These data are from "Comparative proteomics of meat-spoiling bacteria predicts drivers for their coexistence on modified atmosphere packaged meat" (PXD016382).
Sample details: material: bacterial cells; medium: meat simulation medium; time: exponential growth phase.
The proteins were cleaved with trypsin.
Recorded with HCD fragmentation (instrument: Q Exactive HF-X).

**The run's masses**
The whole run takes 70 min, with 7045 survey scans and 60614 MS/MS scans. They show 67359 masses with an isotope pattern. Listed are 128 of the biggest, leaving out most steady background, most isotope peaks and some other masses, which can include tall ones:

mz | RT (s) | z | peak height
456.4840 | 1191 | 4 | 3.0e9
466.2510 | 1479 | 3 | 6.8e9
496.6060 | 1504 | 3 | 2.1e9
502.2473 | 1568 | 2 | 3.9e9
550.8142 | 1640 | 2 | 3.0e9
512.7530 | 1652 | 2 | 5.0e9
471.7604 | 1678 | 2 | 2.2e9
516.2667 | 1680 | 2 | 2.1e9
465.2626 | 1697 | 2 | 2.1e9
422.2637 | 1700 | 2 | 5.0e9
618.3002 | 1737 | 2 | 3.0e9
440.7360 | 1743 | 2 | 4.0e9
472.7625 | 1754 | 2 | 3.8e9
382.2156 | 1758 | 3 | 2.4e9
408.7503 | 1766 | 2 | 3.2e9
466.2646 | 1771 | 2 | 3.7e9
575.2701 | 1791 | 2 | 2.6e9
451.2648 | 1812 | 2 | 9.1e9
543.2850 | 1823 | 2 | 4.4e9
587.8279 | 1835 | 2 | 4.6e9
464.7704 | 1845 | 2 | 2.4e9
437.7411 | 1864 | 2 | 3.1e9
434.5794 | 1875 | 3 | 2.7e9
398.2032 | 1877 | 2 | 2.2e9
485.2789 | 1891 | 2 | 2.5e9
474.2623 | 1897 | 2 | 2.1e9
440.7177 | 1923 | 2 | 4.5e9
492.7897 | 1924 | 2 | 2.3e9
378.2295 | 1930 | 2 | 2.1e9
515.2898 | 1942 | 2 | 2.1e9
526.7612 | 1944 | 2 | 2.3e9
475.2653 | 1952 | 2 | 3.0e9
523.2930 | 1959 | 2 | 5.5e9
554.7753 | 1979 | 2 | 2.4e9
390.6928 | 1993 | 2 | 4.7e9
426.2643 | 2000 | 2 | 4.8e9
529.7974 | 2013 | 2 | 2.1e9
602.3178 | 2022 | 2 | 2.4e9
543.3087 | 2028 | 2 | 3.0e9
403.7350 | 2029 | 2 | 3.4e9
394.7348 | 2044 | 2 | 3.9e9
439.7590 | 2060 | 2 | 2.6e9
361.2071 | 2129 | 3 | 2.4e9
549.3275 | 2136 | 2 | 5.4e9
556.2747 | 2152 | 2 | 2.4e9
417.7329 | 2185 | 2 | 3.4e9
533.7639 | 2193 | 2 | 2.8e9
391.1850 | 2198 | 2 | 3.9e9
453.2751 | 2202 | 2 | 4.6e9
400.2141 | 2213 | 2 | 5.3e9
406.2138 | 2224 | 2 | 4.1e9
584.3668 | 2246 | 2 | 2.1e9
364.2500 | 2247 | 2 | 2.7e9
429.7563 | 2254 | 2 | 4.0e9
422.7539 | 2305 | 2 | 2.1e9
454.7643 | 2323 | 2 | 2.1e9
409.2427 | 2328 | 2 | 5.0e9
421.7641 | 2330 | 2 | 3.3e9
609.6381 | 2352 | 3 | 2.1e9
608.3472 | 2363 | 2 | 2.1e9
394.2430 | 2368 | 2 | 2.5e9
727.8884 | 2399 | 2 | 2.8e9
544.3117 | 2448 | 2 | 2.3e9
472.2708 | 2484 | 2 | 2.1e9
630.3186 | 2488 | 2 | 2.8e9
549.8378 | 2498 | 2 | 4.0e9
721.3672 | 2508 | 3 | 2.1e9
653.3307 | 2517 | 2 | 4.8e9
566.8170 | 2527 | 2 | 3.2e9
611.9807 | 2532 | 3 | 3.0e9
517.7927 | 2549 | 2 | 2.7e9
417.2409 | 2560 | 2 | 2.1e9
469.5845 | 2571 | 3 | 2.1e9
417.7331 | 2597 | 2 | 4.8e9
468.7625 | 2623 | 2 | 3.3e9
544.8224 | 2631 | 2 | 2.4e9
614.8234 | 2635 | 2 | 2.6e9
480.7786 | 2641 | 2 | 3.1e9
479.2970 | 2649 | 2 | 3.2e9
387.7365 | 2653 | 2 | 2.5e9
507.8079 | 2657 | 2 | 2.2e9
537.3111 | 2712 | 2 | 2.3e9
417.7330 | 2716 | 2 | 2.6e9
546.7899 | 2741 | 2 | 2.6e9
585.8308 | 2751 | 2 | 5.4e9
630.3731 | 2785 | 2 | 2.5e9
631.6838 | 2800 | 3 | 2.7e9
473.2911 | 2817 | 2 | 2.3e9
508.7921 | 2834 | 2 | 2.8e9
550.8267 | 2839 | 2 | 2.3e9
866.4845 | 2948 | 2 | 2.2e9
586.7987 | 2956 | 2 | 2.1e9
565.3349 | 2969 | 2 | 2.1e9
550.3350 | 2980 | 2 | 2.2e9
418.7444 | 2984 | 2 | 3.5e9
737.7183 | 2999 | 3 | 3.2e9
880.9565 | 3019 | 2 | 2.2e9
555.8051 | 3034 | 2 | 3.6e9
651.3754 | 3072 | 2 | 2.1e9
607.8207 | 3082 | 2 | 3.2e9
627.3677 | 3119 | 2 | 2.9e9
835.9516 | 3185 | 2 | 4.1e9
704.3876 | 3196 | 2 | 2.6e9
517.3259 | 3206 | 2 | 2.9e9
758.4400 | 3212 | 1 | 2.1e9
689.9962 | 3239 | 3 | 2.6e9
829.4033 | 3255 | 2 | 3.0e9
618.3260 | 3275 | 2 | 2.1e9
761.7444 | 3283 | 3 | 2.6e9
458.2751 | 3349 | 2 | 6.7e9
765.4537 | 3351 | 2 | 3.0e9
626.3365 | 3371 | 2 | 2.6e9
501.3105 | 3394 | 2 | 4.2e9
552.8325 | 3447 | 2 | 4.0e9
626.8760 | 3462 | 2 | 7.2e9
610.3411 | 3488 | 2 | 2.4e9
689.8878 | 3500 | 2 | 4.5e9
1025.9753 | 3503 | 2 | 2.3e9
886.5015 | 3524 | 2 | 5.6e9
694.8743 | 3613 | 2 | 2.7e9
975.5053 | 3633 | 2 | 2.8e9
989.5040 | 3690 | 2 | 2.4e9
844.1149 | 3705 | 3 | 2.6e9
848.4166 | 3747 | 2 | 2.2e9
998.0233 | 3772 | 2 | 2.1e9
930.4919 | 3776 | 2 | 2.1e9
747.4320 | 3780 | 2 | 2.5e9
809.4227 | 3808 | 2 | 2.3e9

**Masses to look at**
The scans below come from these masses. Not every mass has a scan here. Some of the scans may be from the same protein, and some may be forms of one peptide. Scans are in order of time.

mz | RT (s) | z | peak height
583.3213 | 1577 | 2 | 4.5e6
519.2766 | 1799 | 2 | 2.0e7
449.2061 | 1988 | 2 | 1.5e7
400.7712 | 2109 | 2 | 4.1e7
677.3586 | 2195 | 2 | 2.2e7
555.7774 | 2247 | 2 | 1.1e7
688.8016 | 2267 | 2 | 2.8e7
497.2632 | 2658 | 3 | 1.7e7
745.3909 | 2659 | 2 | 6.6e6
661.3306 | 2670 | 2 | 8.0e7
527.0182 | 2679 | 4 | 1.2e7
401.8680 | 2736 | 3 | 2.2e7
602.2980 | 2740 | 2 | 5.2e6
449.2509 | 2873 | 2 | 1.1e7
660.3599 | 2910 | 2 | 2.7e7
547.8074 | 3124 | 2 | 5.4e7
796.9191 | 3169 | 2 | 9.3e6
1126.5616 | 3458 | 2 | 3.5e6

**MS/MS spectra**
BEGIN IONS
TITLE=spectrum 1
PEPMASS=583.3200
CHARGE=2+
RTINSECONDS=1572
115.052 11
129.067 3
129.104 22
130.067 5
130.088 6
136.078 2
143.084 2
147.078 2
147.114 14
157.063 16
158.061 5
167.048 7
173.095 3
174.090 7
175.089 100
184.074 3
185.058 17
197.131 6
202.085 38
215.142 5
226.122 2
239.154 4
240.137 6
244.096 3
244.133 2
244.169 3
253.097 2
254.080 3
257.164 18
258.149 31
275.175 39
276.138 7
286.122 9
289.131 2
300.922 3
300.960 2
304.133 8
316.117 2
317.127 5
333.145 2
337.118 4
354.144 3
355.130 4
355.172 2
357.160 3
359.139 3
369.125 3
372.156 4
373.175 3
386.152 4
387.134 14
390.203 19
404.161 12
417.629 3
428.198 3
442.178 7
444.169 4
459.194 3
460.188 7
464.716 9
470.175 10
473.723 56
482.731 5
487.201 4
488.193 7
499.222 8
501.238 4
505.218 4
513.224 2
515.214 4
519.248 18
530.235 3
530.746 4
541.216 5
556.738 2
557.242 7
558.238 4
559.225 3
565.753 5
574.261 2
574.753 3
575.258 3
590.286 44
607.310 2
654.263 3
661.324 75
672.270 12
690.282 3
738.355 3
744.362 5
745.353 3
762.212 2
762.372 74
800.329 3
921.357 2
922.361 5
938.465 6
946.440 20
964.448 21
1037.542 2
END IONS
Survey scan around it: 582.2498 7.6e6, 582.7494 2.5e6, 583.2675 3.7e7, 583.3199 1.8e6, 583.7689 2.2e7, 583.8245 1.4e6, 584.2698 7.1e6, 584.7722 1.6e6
Proposed peptide: KVTVMGSASTGK
How sure: 85%
Source protein: Nicotinamide-nucleotide adenylyltransferase (C122C_1921, A0A9Q3XV31)
Interpreted peaks:
  147.114 y1
  607.310 y7
  738.355 y8
  938.465 y10
  1037.542 y11
  129.104 y1-18
  130.088 y1-17
  590.286 y7-17

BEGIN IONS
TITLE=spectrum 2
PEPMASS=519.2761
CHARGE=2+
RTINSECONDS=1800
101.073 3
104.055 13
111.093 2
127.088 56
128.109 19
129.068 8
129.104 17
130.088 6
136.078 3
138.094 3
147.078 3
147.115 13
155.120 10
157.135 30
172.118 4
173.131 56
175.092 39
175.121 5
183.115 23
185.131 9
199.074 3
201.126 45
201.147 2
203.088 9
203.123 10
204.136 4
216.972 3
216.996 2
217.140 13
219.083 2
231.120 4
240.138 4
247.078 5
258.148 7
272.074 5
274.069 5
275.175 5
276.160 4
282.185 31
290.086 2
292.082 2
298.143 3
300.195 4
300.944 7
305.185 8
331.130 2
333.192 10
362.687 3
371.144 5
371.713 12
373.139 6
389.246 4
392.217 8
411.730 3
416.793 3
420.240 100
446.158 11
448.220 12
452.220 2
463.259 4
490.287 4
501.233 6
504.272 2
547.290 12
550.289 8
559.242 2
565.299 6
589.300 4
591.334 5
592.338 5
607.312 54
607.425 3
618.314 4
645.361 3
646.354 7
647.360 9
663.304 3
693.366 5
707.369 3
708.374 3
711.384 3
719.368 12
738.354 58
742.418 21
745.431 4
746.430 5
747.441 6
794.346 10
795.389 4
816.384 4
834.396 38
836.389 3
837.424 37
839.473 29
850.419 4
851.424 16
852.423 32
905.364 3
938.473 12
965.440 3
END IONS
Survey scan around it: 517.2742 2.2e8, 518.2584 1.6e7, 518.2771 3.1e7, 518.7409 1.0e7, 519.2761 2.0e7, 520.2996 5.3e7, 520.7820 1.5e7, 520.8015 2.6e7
Compared with scan 1, this peptide measures about 128.09 Da lighter. Recurring here: that scan's y1, y7, y8 and y10.
Proposed peptide: VTVMGSASTGK
How sure: 99%
Source protein: Nicotinamide-nucleotide adenylyltransferase (C122C_1921, A0A9Q3XV31)
Interpreted peaks:
  147.115 y1
  204.136 y2
  305.185 y3
  392.217 y4
  463.259 y5
  550.289 y6
  607.312 y7
  738.354 y8
  837.424 y9
  938.473 y10
  201.126 b2
  300.195 b3
  129.104 y1-18
  130.088 y1-17
  589.300 y7-18
  183.115 b2-18
  282.185 b3-18
  173.131 a2
  104.055 imm(M)
Looks chimeric with: AMDTNDIEK (2+, m/z 518.74): b2 203.088, y2 276.160, y3 389.246, y4 504.272, y5 618.314, y6 719.368, y7 834.396, y8 965.440

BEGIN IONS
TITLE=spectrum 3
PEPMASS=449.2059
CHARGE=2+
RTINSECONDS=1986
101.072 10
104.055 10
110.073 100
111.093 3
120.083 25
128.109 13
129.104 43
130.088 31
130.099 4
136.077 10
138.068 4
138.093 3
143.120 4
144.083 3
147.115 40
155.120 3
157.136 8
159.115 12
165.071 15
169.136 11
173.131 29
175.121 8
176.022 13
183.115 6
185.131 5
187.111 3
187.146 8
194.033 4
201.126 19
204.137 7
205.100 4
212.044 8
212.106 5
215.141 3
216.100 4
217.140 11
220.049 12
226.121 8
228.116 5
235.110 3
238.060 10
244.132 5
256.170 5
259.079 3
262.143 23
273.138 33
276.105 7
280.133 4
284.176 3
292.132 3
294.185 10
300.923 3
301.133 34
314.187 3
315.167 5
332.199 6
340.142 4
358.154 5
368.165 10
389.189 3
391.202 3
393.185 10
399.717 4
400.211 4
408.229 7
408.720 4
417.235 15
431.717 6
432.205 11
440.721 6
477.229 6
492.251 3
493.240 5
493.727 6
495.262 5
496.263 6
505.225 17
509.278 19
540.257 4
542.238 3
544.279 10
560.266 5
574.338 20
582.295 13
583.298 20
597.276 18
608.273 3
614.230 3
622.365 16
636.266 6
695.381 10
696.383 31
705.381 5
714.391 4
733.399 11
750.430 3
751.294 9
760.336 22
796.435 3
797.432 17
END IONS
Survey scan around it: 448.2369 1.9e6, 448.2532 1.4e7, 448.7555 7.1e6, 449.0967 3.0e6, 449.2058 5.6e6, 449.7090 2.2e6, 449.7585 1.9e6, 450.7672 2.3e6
Proposed peptide: HYGFMDK
How sure: 99%
Source protein: Nicotinamide-nucleotide adenylyltransferase (C122C_1921, A0A9Q3XV31)
Interpreted peaks:
  147.115 y1
  262.143 y2
  393.185 y3
  540.257 y4
  597.276 y5
  760.336 y6
  301.133 b2
  358.154 b3
  505.225 b4
  636.266 b5
  751.294 b6
  129.104 y1-18
  130.088 y1-17
  244.132 y2-18
  340.142 b3-18
  273.138 a2
  477.229 a4
  608.273 a5
  368.165 YGF internal
  104.055 imm(M)
  110.073 imm(H)
  120.083 imm(F)
  136.077 imm(Y)
Looks chimeric with: M(ox)QLTNFK (2+, m/z 449.23): b2 276.105, y2 294.185, b3 389.189, y3 408.229, y4 509.278, y5 622.365

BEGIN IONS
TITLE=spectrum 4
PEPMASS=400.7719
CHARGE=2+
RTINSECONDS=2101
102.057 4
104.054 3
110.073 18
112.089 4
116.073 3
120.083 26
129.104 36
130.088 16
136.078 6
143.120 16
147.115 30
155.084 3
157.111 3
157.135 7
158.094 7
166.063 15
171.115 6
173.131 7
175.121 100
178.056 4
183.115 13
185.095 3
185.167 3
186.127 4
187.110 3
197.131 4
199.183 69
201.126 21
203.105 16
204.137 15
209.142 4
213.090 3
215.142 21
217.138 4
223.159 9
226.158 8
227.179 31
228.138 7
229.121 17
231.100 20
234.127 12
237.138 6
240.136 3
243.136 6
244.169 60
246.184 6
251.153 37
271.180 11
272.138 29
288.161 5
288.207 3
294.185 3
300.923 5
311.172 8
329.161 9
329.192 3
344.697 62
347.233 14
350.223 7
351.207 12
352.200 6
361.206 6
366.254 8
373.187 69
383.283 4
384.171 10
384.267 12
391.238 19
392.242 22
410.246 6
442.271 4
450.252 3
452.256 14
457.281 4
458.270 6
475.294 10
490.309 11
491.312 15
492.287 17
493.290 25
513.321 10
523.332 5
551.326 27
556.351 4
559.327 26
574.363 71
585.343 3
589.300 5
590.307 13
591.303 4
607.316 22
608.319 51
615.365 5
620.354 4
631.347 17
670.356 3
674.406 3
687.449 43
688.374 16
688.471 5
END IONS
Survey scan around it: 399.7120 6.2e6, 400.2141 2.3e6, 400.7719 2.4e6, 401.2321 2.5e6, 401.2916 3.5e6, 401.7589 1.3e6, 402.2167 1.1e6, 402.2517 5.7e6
Proposed peptide: ILVQTVK
How sure: 95%
Source protein: Nicotinamide-nucleotide adenylyltransferase (C122C_1921, A0A9Q3XV31)
Interpreted peaks:
  147.115 y1
  246.184 y2
  347.233 y3
  475.294 y4
  574.363 y5
  687.449 y6
  227.179 b2
  129.104 y1-18
  130.088 y1-17
  457.281 y4-18
  458.270 y4-17
  556.351 y5-18
  199.183 a2
Looks chimeric with: LHVTFGK (2+, m/z 401.24): y2 204.137, b2 251.153, b3 350.223, y3 351.207, y4 452.256, y5 551.326

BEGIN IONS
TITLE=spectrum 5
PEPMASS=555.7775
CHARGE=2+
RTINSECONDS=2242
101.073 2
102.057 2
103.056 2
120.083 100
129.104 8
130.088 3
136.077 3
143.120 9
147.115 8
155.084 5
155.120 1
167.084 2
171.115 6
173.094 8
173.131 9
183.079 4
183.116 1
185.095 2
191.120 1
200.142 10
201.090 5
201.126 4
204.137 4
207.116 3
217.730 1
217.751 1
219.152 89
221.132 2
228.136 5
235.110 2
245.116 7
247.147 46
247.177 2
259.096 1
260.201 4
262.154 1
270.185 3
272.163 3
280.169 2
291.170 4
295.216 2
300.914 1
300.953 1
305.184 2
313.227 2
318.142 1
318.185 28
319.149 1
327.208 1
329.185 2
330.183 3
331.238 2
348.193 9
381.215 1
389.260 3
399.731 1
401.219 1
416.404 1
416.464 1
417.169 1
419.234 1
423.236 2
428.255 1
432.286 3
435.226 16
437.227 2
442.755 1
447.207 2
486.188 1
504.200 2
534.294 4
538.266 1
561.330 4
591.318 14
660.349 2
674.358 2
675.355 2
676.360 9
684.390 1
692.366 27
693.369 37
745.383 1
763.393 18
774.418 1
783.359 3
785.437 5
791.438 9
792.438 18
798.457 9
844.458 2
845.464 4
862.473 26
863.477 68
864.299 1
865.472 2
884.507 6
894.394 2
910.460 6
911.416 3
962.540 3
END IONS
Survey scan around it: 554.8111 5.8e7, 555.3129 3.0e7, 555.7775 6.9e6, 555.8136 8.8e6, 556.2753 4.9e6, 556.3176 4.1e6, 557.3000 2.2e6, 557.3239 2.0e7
Proposed peptide: EAFSDETAIK
How sure: 99%
Source protein: Nicotinamide-nucleotide adenylyltransferase (C122C_1921, A0A9Q3XV31)
Interpreted peaks:
  147.115 y1
  260.201 y2
  331.238 y3
  432.286 y4
  561.330 y5
  676.360 y6
  763.393 y7
  910.460 y8
  201.090 b2
  129.104 y1-18
  130.088 y1-17
  313.227 y3-18
  272.163 y5-18^2+
  745.383 y7-18
  183.079 b2-18
  102.057 a1
  173.094 a2
  417.169 DETA internal
  120.083 imm(F)
Looks chimeric with: FVAVTGVSGSGK (2+, m/z 554.81): y2 204.137, b2 247.147, y3 291.170, b3 318.185, y4 348.193, y5 435.226, y6 534.294, y7 591.318, y8 692.366, y9 791.438, y10 862.473

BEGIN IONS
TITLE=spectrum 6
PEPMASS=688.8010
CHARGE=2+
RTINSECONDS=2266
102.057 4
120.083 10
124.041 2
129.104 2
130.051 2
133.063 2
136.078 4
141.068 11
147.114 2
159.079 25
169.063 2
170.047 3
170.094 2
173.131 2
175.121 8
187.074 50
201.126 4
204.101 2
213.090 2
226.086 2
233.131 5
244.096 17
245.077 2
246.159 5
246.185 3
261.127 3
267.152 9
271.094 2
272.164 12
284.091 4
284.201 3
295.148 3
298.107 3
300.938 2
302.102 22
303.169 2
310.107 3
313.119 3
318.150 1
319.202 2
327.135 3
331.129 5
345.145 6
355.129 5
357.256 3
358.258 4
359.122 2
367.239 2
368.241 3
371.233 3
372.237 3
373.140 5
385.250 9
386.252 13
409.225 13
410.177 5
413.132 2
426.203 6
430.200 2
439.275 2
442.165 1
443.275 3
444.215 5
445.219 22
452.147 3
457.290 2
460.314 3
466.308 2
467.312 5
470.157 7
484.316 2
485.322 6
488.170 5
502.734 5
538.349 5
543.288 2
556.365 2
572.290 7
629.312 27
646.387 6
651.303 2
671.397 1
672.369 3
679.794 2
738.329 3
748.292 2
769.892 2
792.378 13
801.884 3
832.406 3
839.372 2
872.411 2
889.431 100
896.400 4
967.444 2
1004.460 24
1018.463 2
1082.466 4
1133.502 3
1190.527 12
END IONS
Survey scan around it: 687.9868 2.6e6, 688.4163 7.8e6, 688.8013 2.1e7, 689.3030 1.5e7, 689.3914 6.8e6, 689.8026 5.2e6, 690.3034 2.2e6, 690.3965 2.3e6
Proposed peptide: GEGEDPYGYYAR
How sure: 99%
Source protein: Nicotinamide-nucleotide adenylyltransferase (C122C_1921, A0A9Q3XV31)
Interpreted peaks:
  175.121 y1
  246.159 y2
  409.225 y3
  572.290 y4
  629.312 y5
  792.378 y6
  889.431 y7
  445.219 y7^2+
  1004.460 y8
  502.734 y8^2+
  1133.502 y9
  1190.527 y10
  187.074 b2
  244.096 b3
  373.140 b4
  488.170 b5
  748.292 b7
  872.411 y7-17
  169.063 b2-18
  226.086 b3-18
  355.129 b4-18
  470.157 b5-18
  159.079 a2
  345.145 a4
  679.794 precursor-18^2+
  213.090 DP internal
  233.131 PY-28 internal
  261.127 PY internal
  284.091 GED-18 internal
  302.102 GED internal
  318.150 PYG internal
  102.057 imm(E)
  136.078 imm(Y)
Looks chimeric with: FFDAGTSGGM(ox)SGAR (2+, m/z 688.81): b2 295.148, b3 410.177, y8 738.329, y10 896.400, y11 967.444, y12 1082.466

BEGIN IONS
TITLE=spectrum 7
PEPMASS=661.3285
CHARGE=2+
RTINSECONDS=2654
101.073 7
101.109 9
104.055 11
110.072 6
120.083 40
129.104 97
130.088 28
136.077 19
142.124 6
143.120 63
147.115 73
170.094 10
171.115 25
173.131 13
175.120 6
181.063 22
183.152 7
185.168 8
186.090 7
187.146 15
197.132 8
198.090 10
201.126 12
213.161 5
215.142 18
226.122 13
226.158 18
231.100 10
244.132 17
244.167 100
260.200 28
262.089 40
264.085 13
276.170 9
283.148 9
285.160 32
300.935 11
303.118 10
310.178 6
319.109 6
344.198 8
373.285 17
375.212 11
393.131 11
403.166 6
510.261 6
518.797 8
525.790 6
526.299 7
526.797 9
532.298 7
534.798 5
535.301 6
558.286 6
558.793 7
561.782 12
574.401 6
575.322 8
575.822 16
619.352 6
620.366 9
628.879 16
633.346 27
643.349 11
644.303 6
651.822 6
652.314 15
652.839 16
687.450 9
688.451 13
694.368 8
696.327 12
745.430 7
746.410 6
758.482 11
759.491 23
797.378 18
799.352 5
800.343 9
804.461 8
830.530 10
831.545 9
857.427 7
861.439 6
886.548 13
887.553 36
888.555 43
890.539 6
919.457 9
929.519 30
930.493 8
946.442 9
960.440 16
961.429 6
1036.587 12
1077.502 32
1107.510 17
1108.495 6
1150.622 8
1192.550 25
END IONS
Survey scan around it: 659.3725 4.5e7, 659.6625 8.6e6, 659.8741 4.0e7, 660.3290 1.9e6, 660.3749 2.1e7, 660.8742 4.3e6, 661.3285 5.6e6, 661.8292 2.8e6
Proposed peptide: ITFYTGEAEYK
How sure: 99%
Source protein: Nicotinamide-nucleotide adenylyltransferase (C122C_1921, A0A9Q3XV31)
Interpreted peaks:
  147.115 y1
  310.178 y2
  510.261 y4
  696.327 y6
  797.378 y7
  960.440 y8
  1107.510 y9
  215.142 b2
  129.104 y1-18
  130.088 y1-17
  197.132 b2-18
  344.198 b3-18
  187.146 a2
  652.314 precursor-18^2+
  101.109 imm(K)
  120.083 imm(F)
  136.077 imm(Y)

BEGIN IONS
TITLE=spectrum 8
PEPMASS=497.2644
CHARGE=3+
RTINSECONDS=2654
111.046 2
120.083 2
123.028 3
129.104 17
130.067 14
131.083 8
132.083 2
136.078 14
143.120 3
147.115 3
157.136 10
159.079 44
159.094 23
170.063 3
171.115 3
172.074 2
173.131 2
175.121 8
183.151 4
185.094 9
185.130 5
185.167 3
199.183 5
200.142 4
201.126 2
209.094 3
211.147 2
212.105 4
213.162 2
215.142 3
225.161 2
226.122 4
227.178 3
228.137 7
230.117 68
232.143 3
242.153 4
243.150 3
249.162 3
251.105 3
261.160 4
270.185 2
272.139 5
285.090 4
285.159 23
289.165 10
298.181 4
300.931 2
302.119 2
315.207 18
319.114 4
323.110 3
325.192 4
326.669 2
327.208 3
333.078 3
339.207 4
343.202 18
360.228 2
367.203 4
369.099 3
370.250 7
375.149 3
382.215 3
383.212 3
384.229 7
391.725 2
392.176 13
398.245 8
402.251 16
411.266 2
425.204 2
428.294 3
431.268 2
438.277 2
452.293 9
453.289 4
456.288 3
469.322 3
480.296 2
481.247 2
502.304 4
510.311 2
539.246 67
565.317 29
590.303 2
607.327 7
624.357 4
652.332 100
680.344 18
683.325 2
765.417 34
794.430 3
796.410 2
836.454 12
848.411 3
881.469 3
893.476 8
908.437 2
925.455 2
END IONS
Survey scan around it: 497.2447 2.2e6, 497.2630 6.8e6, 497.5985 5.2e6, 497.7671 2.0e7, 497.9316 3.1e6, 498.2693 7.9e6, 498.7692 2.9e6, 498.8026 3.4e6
Proposed peptide: KNPIGNWDYINR
How sure: 99%
Source protein: Nicotinamide-nucleotide adenylyltransferase (C122C_1921, A0A9Q3XV31)
Interpreted peaks:
  175.121 y1
  289.165 y2
  402.251 y3
  565.317 y4
  680.344 y5
  243.150 b2
  453.289 b4
  510.311 b5
  624.357 b6
  925.455 b8
  272.139 y2-17
  848.411 y6-18
  425.204 y6-17^2+
  226.122 b2-17
  607.327 b6-17
  908.437 b8-17
  136.078 imm(Y)
  159.094 imm(W)

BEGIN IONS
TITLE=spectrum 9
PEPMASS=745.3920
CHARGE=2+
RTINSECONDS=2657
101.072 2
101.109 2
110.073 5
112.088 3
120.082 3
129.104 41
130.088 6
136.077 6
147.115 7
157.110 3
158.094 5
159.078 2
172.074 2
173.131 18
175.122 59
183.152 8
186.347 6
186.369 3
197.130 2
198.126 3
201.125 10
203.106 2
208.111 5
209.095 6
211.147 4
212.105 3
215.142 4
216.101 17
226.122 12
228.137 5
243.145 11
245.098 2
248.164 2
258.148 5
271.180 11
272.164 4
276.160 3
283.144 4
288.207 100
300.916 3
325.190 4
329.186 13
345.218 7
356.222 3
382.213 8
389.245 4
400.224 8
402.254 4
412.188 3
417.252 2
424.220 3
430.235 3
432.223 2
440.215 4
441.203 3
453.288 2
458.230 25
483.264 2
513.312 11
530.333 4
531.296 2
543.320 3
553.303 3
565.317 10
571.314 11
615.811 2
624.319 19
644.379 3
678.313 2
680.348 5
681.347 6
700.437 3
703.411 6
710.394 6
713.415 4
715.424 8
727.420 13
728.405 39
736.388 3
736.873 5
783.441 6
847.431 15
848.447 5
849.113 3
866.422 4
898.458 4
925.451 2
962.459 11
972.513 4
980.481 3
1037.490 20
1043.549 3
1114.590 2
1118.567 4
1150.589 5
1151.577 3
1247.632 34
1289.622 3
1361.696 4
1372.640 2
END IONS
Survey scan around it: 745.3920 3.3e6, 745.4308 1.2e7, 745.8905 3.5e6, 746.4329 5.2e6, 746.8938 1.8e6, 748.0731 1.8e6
The same neutral mass as scan 8, in a different charge state and at about the same time. Recurring here: scan 8's b2, b4, b8, y1, y3, y4 and y5.
Proposed peptide: KNPIGNWDYINR
How sure: 90%
Close rivals: KNPIGNWDYNIR - 5%
These differ by one swap of neighbours.
Source protein: Nicotinamide-nucleotide adenylyltransferase (C122C_1921, A0A9Q3XV31)
Interpreted peaks for the first candidate:
  175.122 y1
  402.254 y3
  565.317 y4
  680.348 y5
  866.422 y6
  980.481 y7
  1037.490 y8
  1150.589 y9
  1247.632 y10
  624.319 y10^2+
  1361.696 y11
  681.347 y11^2+
  243.145 b2
  453.288 b4
  925.451 b8
  157.110 y1-18
  158.094 y1-17
  962.459 y7-18
  615.811 y10-17^2+
  226.122 b2-17
  101.109 a1
  736.388 precursor-18^2+
  736.873 precursor-17^2+
  325.190 NPI internal
  382.213 NPIG internal
  112.088 imm(R-17)
  136.077 imm(Y)
Looks chimeric with: SLGNGVDPM(ox)DVIEK (2+, m/z 745.38): y1 147.115, b2 201.125, b3 258.148, y2 276.160, y3 389.245, y7 847.431, y12 1289.622

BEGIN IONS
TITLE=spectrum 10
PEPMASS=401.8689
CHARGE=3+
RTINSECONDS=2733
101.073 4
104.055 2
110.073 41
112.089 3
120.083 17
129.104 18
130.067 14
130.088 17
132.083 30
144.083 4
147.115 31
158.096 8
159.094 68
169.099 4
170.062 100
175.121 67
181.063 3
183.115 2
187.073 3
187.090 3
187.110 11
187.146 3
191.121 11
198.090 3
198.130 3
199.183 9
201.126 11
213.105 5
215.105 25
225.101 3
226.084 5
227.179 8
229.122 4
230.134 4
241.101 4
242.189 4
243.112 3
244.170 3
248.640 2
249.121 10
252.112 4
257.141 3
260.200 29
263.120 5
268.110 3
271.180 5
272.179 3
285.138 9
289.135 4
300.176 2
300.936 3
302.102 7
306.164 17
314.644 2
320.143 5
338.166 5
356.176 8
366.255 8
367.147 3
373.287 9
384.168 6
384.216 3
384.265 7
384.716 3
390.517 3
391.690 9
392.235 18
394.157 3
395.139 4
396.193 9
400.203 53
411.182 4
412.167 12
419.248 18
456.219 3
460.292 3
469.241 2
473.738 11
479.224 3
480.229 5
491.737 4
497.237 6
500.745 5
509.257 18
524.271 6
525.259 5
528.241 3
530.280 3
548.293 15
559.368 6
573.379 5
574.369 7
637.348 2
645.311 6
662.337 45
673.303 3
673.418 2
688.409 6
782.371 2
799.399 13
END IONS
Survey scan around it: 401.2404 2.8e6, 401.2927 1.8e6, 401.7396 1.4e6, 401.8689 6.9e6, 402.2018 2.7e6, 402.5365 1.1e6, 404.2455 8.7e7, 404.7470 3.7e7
Proposed peptide: WAFHNELMR
How sure: 99%
Source protein: Nicotinamide-nucleotide adenylyltransferase (C122C_1921, A0A9Q3XV31)
Interpreted peaks:
  175.121 y1
  306.164 y2
  419.248 y3
  548.293 y4
  662.337 y5
  799.399 y6
  400.203 y6^2+
  473.738 y7^2+
  509.257 y8^2+
  158.096 y1-17
  289.135 y2-17
  530.280 y4-18
  645.311 y5-17
  782.371 y6-17
  391.690 y6-17^2+
  500.745 y8-17^2+
  320.143 b5-17^2+
  384.168 b6-18^2+
  230.134 a2
  396.193 precursor-17^3+
  252.112 HN internal
  257.141 FH-28 internal
  285.138 FH internal
  356.176 AFH internal
  104.055 imm(M)
  110.073 imm(H)
  112.089 imm(R-17)
  120.083 imm(F)
  159.094 imm(W)

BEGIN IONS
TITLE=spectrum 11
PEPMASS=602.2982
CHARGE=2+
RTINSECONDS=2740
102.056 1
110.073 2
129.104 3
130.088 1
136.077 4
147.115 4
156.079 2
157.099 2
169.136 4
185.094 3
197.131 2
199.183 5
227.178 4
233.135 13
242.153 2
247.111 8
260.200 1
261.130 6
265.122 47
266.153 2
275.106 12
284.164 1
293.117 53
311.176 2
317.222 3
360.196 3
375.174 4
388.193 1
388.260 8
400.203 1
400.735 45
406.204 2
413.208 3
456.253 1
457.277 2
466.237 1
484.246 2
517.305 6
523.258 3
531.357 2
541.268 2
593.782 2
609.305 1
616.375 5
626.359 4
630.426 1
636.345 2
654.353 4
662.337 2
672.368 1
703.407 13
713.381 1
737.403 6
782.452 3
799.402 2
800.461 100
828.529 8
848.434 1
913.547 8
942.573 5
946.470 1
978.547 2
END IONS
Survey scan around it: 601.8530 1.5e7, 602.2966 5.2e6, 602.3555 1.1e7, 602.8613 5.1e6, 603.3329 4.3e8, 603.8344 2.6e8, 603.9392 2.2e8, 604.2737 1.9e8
The same neutral mass as scan 10, at another charge and at about the same time. Shared peaks include scan 10's y5, y6 and y6^2+.
Proposed peptide: WAFHNELMR
How sure: 90%
Source protein: Nicotinamide-nucleotide adenylyltransferase (C122C_1921, A0A9Q3XV31)
Interpreted peaks:
  662.337 y5
  799.402 y6
  400.203 y6^2+
  946.470 y7
  593.782 precursor-17^2+
  102.056 imm(E)
  110.073 imm(H)

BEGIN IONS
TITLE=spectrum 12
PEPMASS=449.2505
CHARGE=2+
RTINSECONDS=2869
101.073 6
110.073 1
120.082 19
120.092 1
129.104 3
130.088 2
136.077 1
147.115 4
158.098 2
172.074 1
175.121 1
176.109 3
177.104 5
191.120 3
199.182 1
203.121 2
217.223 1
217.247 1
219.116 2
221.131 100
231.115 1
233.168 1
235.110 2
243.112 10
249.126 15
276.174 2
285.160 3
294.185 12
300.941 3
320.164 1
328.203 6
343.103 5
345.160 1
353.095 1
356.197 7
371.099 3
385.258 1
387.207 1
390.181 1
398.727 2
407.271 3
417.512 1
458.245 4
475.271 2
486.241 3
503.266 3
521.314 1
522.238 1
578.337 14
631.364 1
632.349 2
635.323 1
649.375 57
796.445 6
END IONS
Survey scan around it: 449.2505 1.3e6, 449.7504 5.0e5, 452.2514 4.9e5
Proposed peptide: TFAGNLFK
How sure: 99%
Source protein: Nicotinamide-nucleotide adenylyltransferase (C122C_1921, A0A9Q3XV31)
Interpreted peaks:
  147.115 y1
  294.185 y2
  407.271 y3
  521.314 y4
  578.337 y5
  649.375 y6
  796.445 y7
  398.727 y7^2+
  249.126 b2
  320.164 b3
  129.104 y1-18
  130.088 y1-17
  276.174 y2-18
  632.349 y6-17
  231.115 b2-18
  221.131 a2
  172.074 GN internal
  191.120 FA-28 internal
  219.116 FA internal
  243.112 AGN internal
  285.160 GNL internal
  356.197 AGNL internal
  390.181 FAGN internal
  120.082 imm(F)

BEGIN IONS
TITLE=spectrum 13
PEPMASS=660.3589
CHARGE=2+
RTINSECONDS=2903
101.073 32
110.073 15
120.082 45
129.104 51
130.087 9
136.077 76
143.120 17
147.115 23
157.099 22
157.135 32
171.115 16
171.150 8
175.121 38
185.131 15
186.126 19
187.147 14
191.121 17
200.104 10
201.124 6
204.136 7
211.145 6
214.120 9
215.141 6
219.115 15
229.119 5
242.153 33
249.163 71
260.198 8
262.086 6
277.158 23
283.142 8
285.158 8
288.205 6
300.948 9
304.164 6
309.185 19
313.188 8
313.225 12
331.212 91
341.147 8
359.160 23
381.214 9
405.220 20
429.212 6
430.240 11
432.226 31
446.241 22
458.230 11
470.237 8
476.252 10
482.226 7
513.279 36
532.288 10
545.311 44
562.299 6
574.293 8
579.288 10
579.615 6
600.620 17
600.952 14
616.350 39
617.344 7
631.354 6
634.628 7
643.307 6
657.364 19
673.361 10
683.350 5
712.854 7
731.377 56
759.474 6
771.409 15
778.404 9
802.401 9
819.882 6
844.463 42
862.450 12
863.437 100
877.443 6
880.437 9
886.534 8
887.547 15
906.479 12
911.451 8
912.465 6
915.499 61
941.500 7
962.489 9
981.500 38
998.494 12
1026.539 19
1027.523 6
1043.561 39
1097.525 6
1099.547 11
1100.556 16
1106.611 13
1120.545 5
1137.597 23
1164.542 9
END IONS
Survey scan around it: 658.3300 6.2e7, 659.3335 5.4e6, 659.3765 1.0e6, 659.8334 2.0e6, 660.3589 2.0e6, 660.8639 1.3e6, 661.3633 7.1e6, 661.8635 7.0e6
Proposed peptide: YLQALDAIQER
How sure: 99%
Source protein: Nicotinamide-nucleotide adenylyltransferase (C122C_1921, A0A9Q3XV31)
Interpreted peaks:
  175.121 y1
  304.164 y2
  432.226 y3
  545.311 y4
  616.350 y5
  731.377 y6
  844.463 y7
  915.499 y8
  1043.561 y9
  277.158 b2
  405.220 b3
  476.252 b4
  1026.539 y9-17
  513.279 y9-18^2+
  249.163 a2
  313.188 LQA internal
  101.073 imm(Q)
  136.077 imm(Y)

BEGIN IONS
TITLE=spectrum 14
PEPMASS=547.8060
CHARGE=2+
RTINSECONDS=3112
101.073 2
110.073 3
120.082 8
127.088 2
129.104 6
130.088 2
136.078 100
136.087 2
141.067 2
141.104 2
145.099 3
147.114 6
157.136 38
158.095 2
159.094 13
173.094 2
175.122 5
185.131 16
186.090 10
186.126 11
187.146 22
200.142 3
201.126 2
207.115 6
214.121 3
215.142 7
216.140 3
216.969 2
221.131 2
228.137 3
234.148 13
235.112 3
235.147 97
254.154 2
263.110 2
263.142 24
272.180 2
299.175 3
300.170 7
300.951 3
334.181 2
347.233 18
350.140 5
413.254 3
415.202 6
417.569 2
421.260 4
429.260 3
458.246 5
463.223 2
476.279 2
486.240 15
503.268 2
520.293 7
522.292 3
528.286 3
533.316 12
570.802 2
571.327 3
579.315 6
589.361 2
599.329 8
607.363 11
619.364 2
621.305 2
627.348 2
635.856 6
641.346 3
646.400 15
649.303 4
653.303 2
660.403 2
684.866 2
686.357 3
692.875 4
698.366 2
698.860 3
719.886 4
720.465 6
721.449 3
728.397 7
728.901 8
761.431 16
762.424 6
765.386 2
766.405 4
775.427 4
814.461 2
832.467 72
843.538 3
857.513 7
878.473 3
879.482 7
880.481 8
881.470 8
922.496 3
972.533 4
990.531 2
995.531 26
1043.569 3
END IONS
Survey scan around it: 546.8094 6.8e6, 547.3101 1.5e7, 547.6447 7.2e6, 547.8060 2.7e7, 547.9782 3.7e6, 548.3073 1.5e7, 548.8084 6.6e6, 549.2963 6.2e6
Proposed peptide: VYADLWLSK
How sure: 99%
Source protein: Nicotinamide-nucleotide adenylyltransferase (C122C_1921, A0A9Q3XV31)
Interpreted peaks:
  147.114 y1
  234.148 y2
  347.233 y3
  533.316 y4
  646.400 y5
  761.431 y6
  832.467 y7
  995.531 y8
  263.142 b2
  334.181 b3
  129.104 y1-18
  130.088 y1-17
  814.461 y7-18
  235.147 a2
  201.126 LS internal
  207.115 YA-28 internal
  235.112 YA internal
  350.140 YAD internal
  415.202 DLW internal
  463.223 YADL internal
  486.240 ADLW internal
  528.286 DLWL internal
  136.078 imm(Y)
  159.094 imm(W)

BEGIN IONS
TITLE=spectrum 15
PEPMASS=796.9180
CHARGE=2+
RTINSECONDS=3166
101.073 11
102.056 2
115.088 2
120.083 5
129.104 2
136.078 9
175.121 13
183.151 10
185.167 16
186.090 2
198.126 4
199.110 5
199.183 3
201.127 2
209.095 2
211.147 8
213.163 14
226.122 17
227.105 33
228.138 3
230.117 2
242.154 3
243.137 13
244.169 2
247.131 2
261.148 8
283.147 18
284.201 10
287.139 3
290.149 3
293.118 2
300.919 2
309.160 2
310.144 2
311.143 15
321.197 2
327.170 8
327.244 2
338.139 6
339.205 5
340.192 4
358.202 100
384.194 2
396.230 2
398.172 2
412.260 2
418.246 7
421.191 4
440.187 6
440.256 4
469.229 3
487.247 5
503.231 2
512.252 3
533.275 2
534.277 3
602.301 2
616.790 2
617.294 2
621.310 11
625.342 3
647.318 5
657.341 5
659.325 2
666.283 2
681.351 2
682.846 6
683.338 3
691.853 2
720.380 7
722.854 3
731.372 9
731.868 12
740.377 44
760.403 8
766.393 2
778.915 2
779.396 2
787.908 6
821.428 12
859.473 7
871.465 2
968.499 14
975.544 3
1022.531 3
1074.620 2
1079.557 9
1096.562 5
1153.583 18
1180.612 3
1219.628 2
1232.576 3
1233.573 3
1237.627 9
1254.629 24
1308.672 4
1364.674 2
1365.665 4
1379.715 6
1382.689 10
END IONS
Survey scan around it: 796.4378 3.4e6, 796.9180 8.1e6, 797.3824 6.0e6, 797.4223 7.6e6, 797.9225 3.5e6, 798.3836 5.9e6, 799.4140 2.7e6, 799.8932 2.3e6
Proposed peptide: LPQTGQFTVSLMDR
How sure: 99%
Source protein: Nicotinamide-nucleotide adenylyltransferase (C122C_1921, A0A9Q3XV31)
Interpreted peaks:
  175.121 y1
  290.149 y2
  421.191 y3
  534.277 y4
  621.310 y5
  720.380 y6
  821.428 y7
  968.499 y8
  1096.562 y9
  1153.583 y10
  1254.629 y11
  1382.689 y12
  691.853 y12^2+
  740.377 y13^2+
  211.147 b2
  339.205 b3
  440.256 b4
  625.342 b6
  1364.674 y12-18
  1365.665 y12-17
  682.846 y12-18^2+
  683.338 y12-17^2+
  731.372 y13-18^2+
  731.868 y13-17^2+
  321.197 b3-18
  183.151 a2
  787.908 precursor-18^2+
  287.139 QTG internal
  309.160 PQT-18 internal
  327.170 PQT internal
  384.194 PQTG internal
  512.252 PQTGQ internal
  659.325 PQTGQF internal
  101.073 imm(Q)
  120.083 imm(F)
Looks chimeric with: IVAAGTGYVLNDGSVR (2+, m/z 796.44): b2 213.163, b3 284.201, b5 412.260, y4 418.246, y5 533.275, y6 647.318, y7 760.403, y8 859.473, y10 1079.557, y11 1180.612, y12 1237.627, y13 1308.672, y14 1379.715

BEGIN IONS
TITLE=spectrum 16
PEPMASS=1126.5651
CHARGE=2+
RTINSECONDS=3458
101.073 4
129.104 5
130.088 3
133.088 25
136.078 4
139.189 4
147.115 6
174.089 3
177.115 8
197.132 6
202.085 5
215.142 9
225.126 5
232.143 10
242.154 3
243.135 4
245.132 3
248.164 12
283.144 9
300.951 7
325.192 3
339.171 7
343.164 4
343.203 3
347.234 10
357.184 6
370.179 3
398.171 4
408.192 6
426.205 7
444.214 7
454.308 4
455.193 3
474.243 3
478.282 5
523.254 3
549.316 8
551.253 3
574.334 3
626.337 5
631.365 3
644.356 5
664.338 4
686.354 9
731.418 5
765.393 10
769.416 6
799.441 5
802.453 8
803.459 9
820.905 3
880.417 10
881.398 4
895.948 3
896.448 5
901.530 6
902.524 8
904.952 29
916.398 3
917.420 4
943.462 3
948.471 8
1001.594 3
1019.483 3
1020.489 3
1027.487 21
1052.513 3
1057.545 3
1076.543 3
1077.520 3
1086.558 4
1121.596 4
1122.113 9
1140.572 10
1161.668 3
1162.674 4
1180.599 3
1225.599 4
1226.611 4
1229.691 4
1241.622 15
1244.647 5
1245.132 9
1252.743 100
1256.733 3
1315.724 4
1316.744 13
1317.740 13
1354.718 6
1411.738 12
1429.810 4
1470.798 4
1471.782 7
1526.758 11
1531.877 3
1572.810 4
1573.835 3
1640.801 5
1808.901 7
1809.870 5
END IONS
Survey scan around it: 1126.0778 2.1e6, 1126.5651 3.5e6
Proposed peptide: EINSPANN(deam)GLTIFDTDAMVTK
How sure: 90%
Source protein: Nicotinamide-nucleotide adenylyltransferase (C122C_1921, A0A9Q3XV31)
Interpreted peaks:
  147.115 y1
  248.164 y2
  347.234 y3
  478.282 y4
  549.316 y5
  664.338 y6
  765.393 y7
  880.417 y8
  1027.487 y9
  1140.572 y10
  1241.622 y11
  1354.718 y12
  1411.738 y13
  1526.758 y14
  1640.801 y15
  820.905 y15^2+
  1808.901 y17
  904.952 y17^2+
  948.471 y18^2+
  243.135 b2
  357.184 b3
  444.214 b4
  129.104 y1-18
  130.088 y1-17
  895.948 y17-18^2+
  896.448 y17-17^2+
  225.126 b2-18
  339.171 b3-18
  426.205 b4-18
  523.254 b5-18
  215.142 a2
  283.144 PAN internal
  370.179 NSPA internal
  398.171 PANN(deam) internal
  455.193 PANN(deam)G internal

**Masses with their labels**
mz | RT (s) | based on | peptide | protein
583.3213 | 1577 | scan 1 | KVTVMGSASTGK | Nicotinamide-nucleotide adenylyltransferase (A0A9Q3XV31)
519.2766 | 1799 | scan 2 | VTVMGSASTGK | Nicotinamide-nucleotide adenylyltransferase (A0A9Q3XV31)
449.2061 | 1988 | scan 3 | HYGFMDK | Nicotinamide-nucleotide adenylyltransferase (A0A9Q3XV31)
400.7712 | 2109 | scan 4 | ILVQTVK | Nicotinamide-nucleotide adenylyltransferase (A0A9Q3XV31)
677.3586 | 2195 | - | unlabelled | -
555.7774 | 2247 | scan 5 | EAFSDETAIK | Nicotinamide-nucleotide adenylyltransferase (A0A9Q3XV31)
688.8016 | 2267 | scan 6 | GEGEDPYGYYAR | Nicotinamide-nucleotide adenylyltransferase (A0A9Q3XV31)
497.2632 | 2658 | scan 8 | KNPIGNWDYINR | Nicotinamide-nucleotide adenylyltransferase (A0A9Q3XV31)
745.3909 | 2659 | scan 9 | KNPIGNWDYINR | Nicotinamide-nucleotide adenylyltransferase (A0A9Q3XV31)
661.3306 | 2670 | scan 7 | ITFYTGEAEYK | Nicotinamide-nucleotide adenylyltransferase (A0A9Q3XV31)
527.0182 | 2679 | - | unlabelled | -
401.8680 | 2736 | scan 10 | WAFHNELMR | Nicotinamide-nucleotide adenylyltransferase (A0A9Q3XV31)
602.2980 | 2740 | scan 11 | WAFHNELMR | Nicotinamide-nucleotide adenylyltransferase (A0A9Q3XV31)
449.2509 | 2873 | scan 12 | TFAGNLFK | Nicotinamide-nucleotide adenylyltransferase (A0A9Q3XV31)
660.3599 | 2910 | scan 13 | YLQALDAIQER | Nicotinamide-nucleotide adenylyltransferase (A0A9Q3XV31)
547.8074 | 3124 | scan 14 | VYADLWLSK | Nicotinamide-nucleotide adenylyltransferase (A0A9Q3XV31)
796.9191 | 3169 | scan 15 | LPQTGQFTVSLMDR | Nicotinamide-nucleotide adenylyltransferase (A0A9Q3XV31)
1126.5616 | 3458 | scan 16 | EINSPANN(deam)GLTIFDTDAMVTK | Nicotinamide-nucleotide adenylyltransferase (A0A9Q3XV31)

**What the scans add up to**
- Scans 1, 2, 3, 4, 5, 6, 7, 8, 9, 10, 11, 12, 13, 14, 15 and 16: 14 peptides of Nicotinamide-nucleotide adenylyltransferase (C122C_1921, A0A9Q3XV31). These scans cover residues 3-10, 74-83, 105-111, 121-131, 138-151, 163-174, 183-194, 247-276, 324-332, 336-342 and 350-372 of its 380 residues.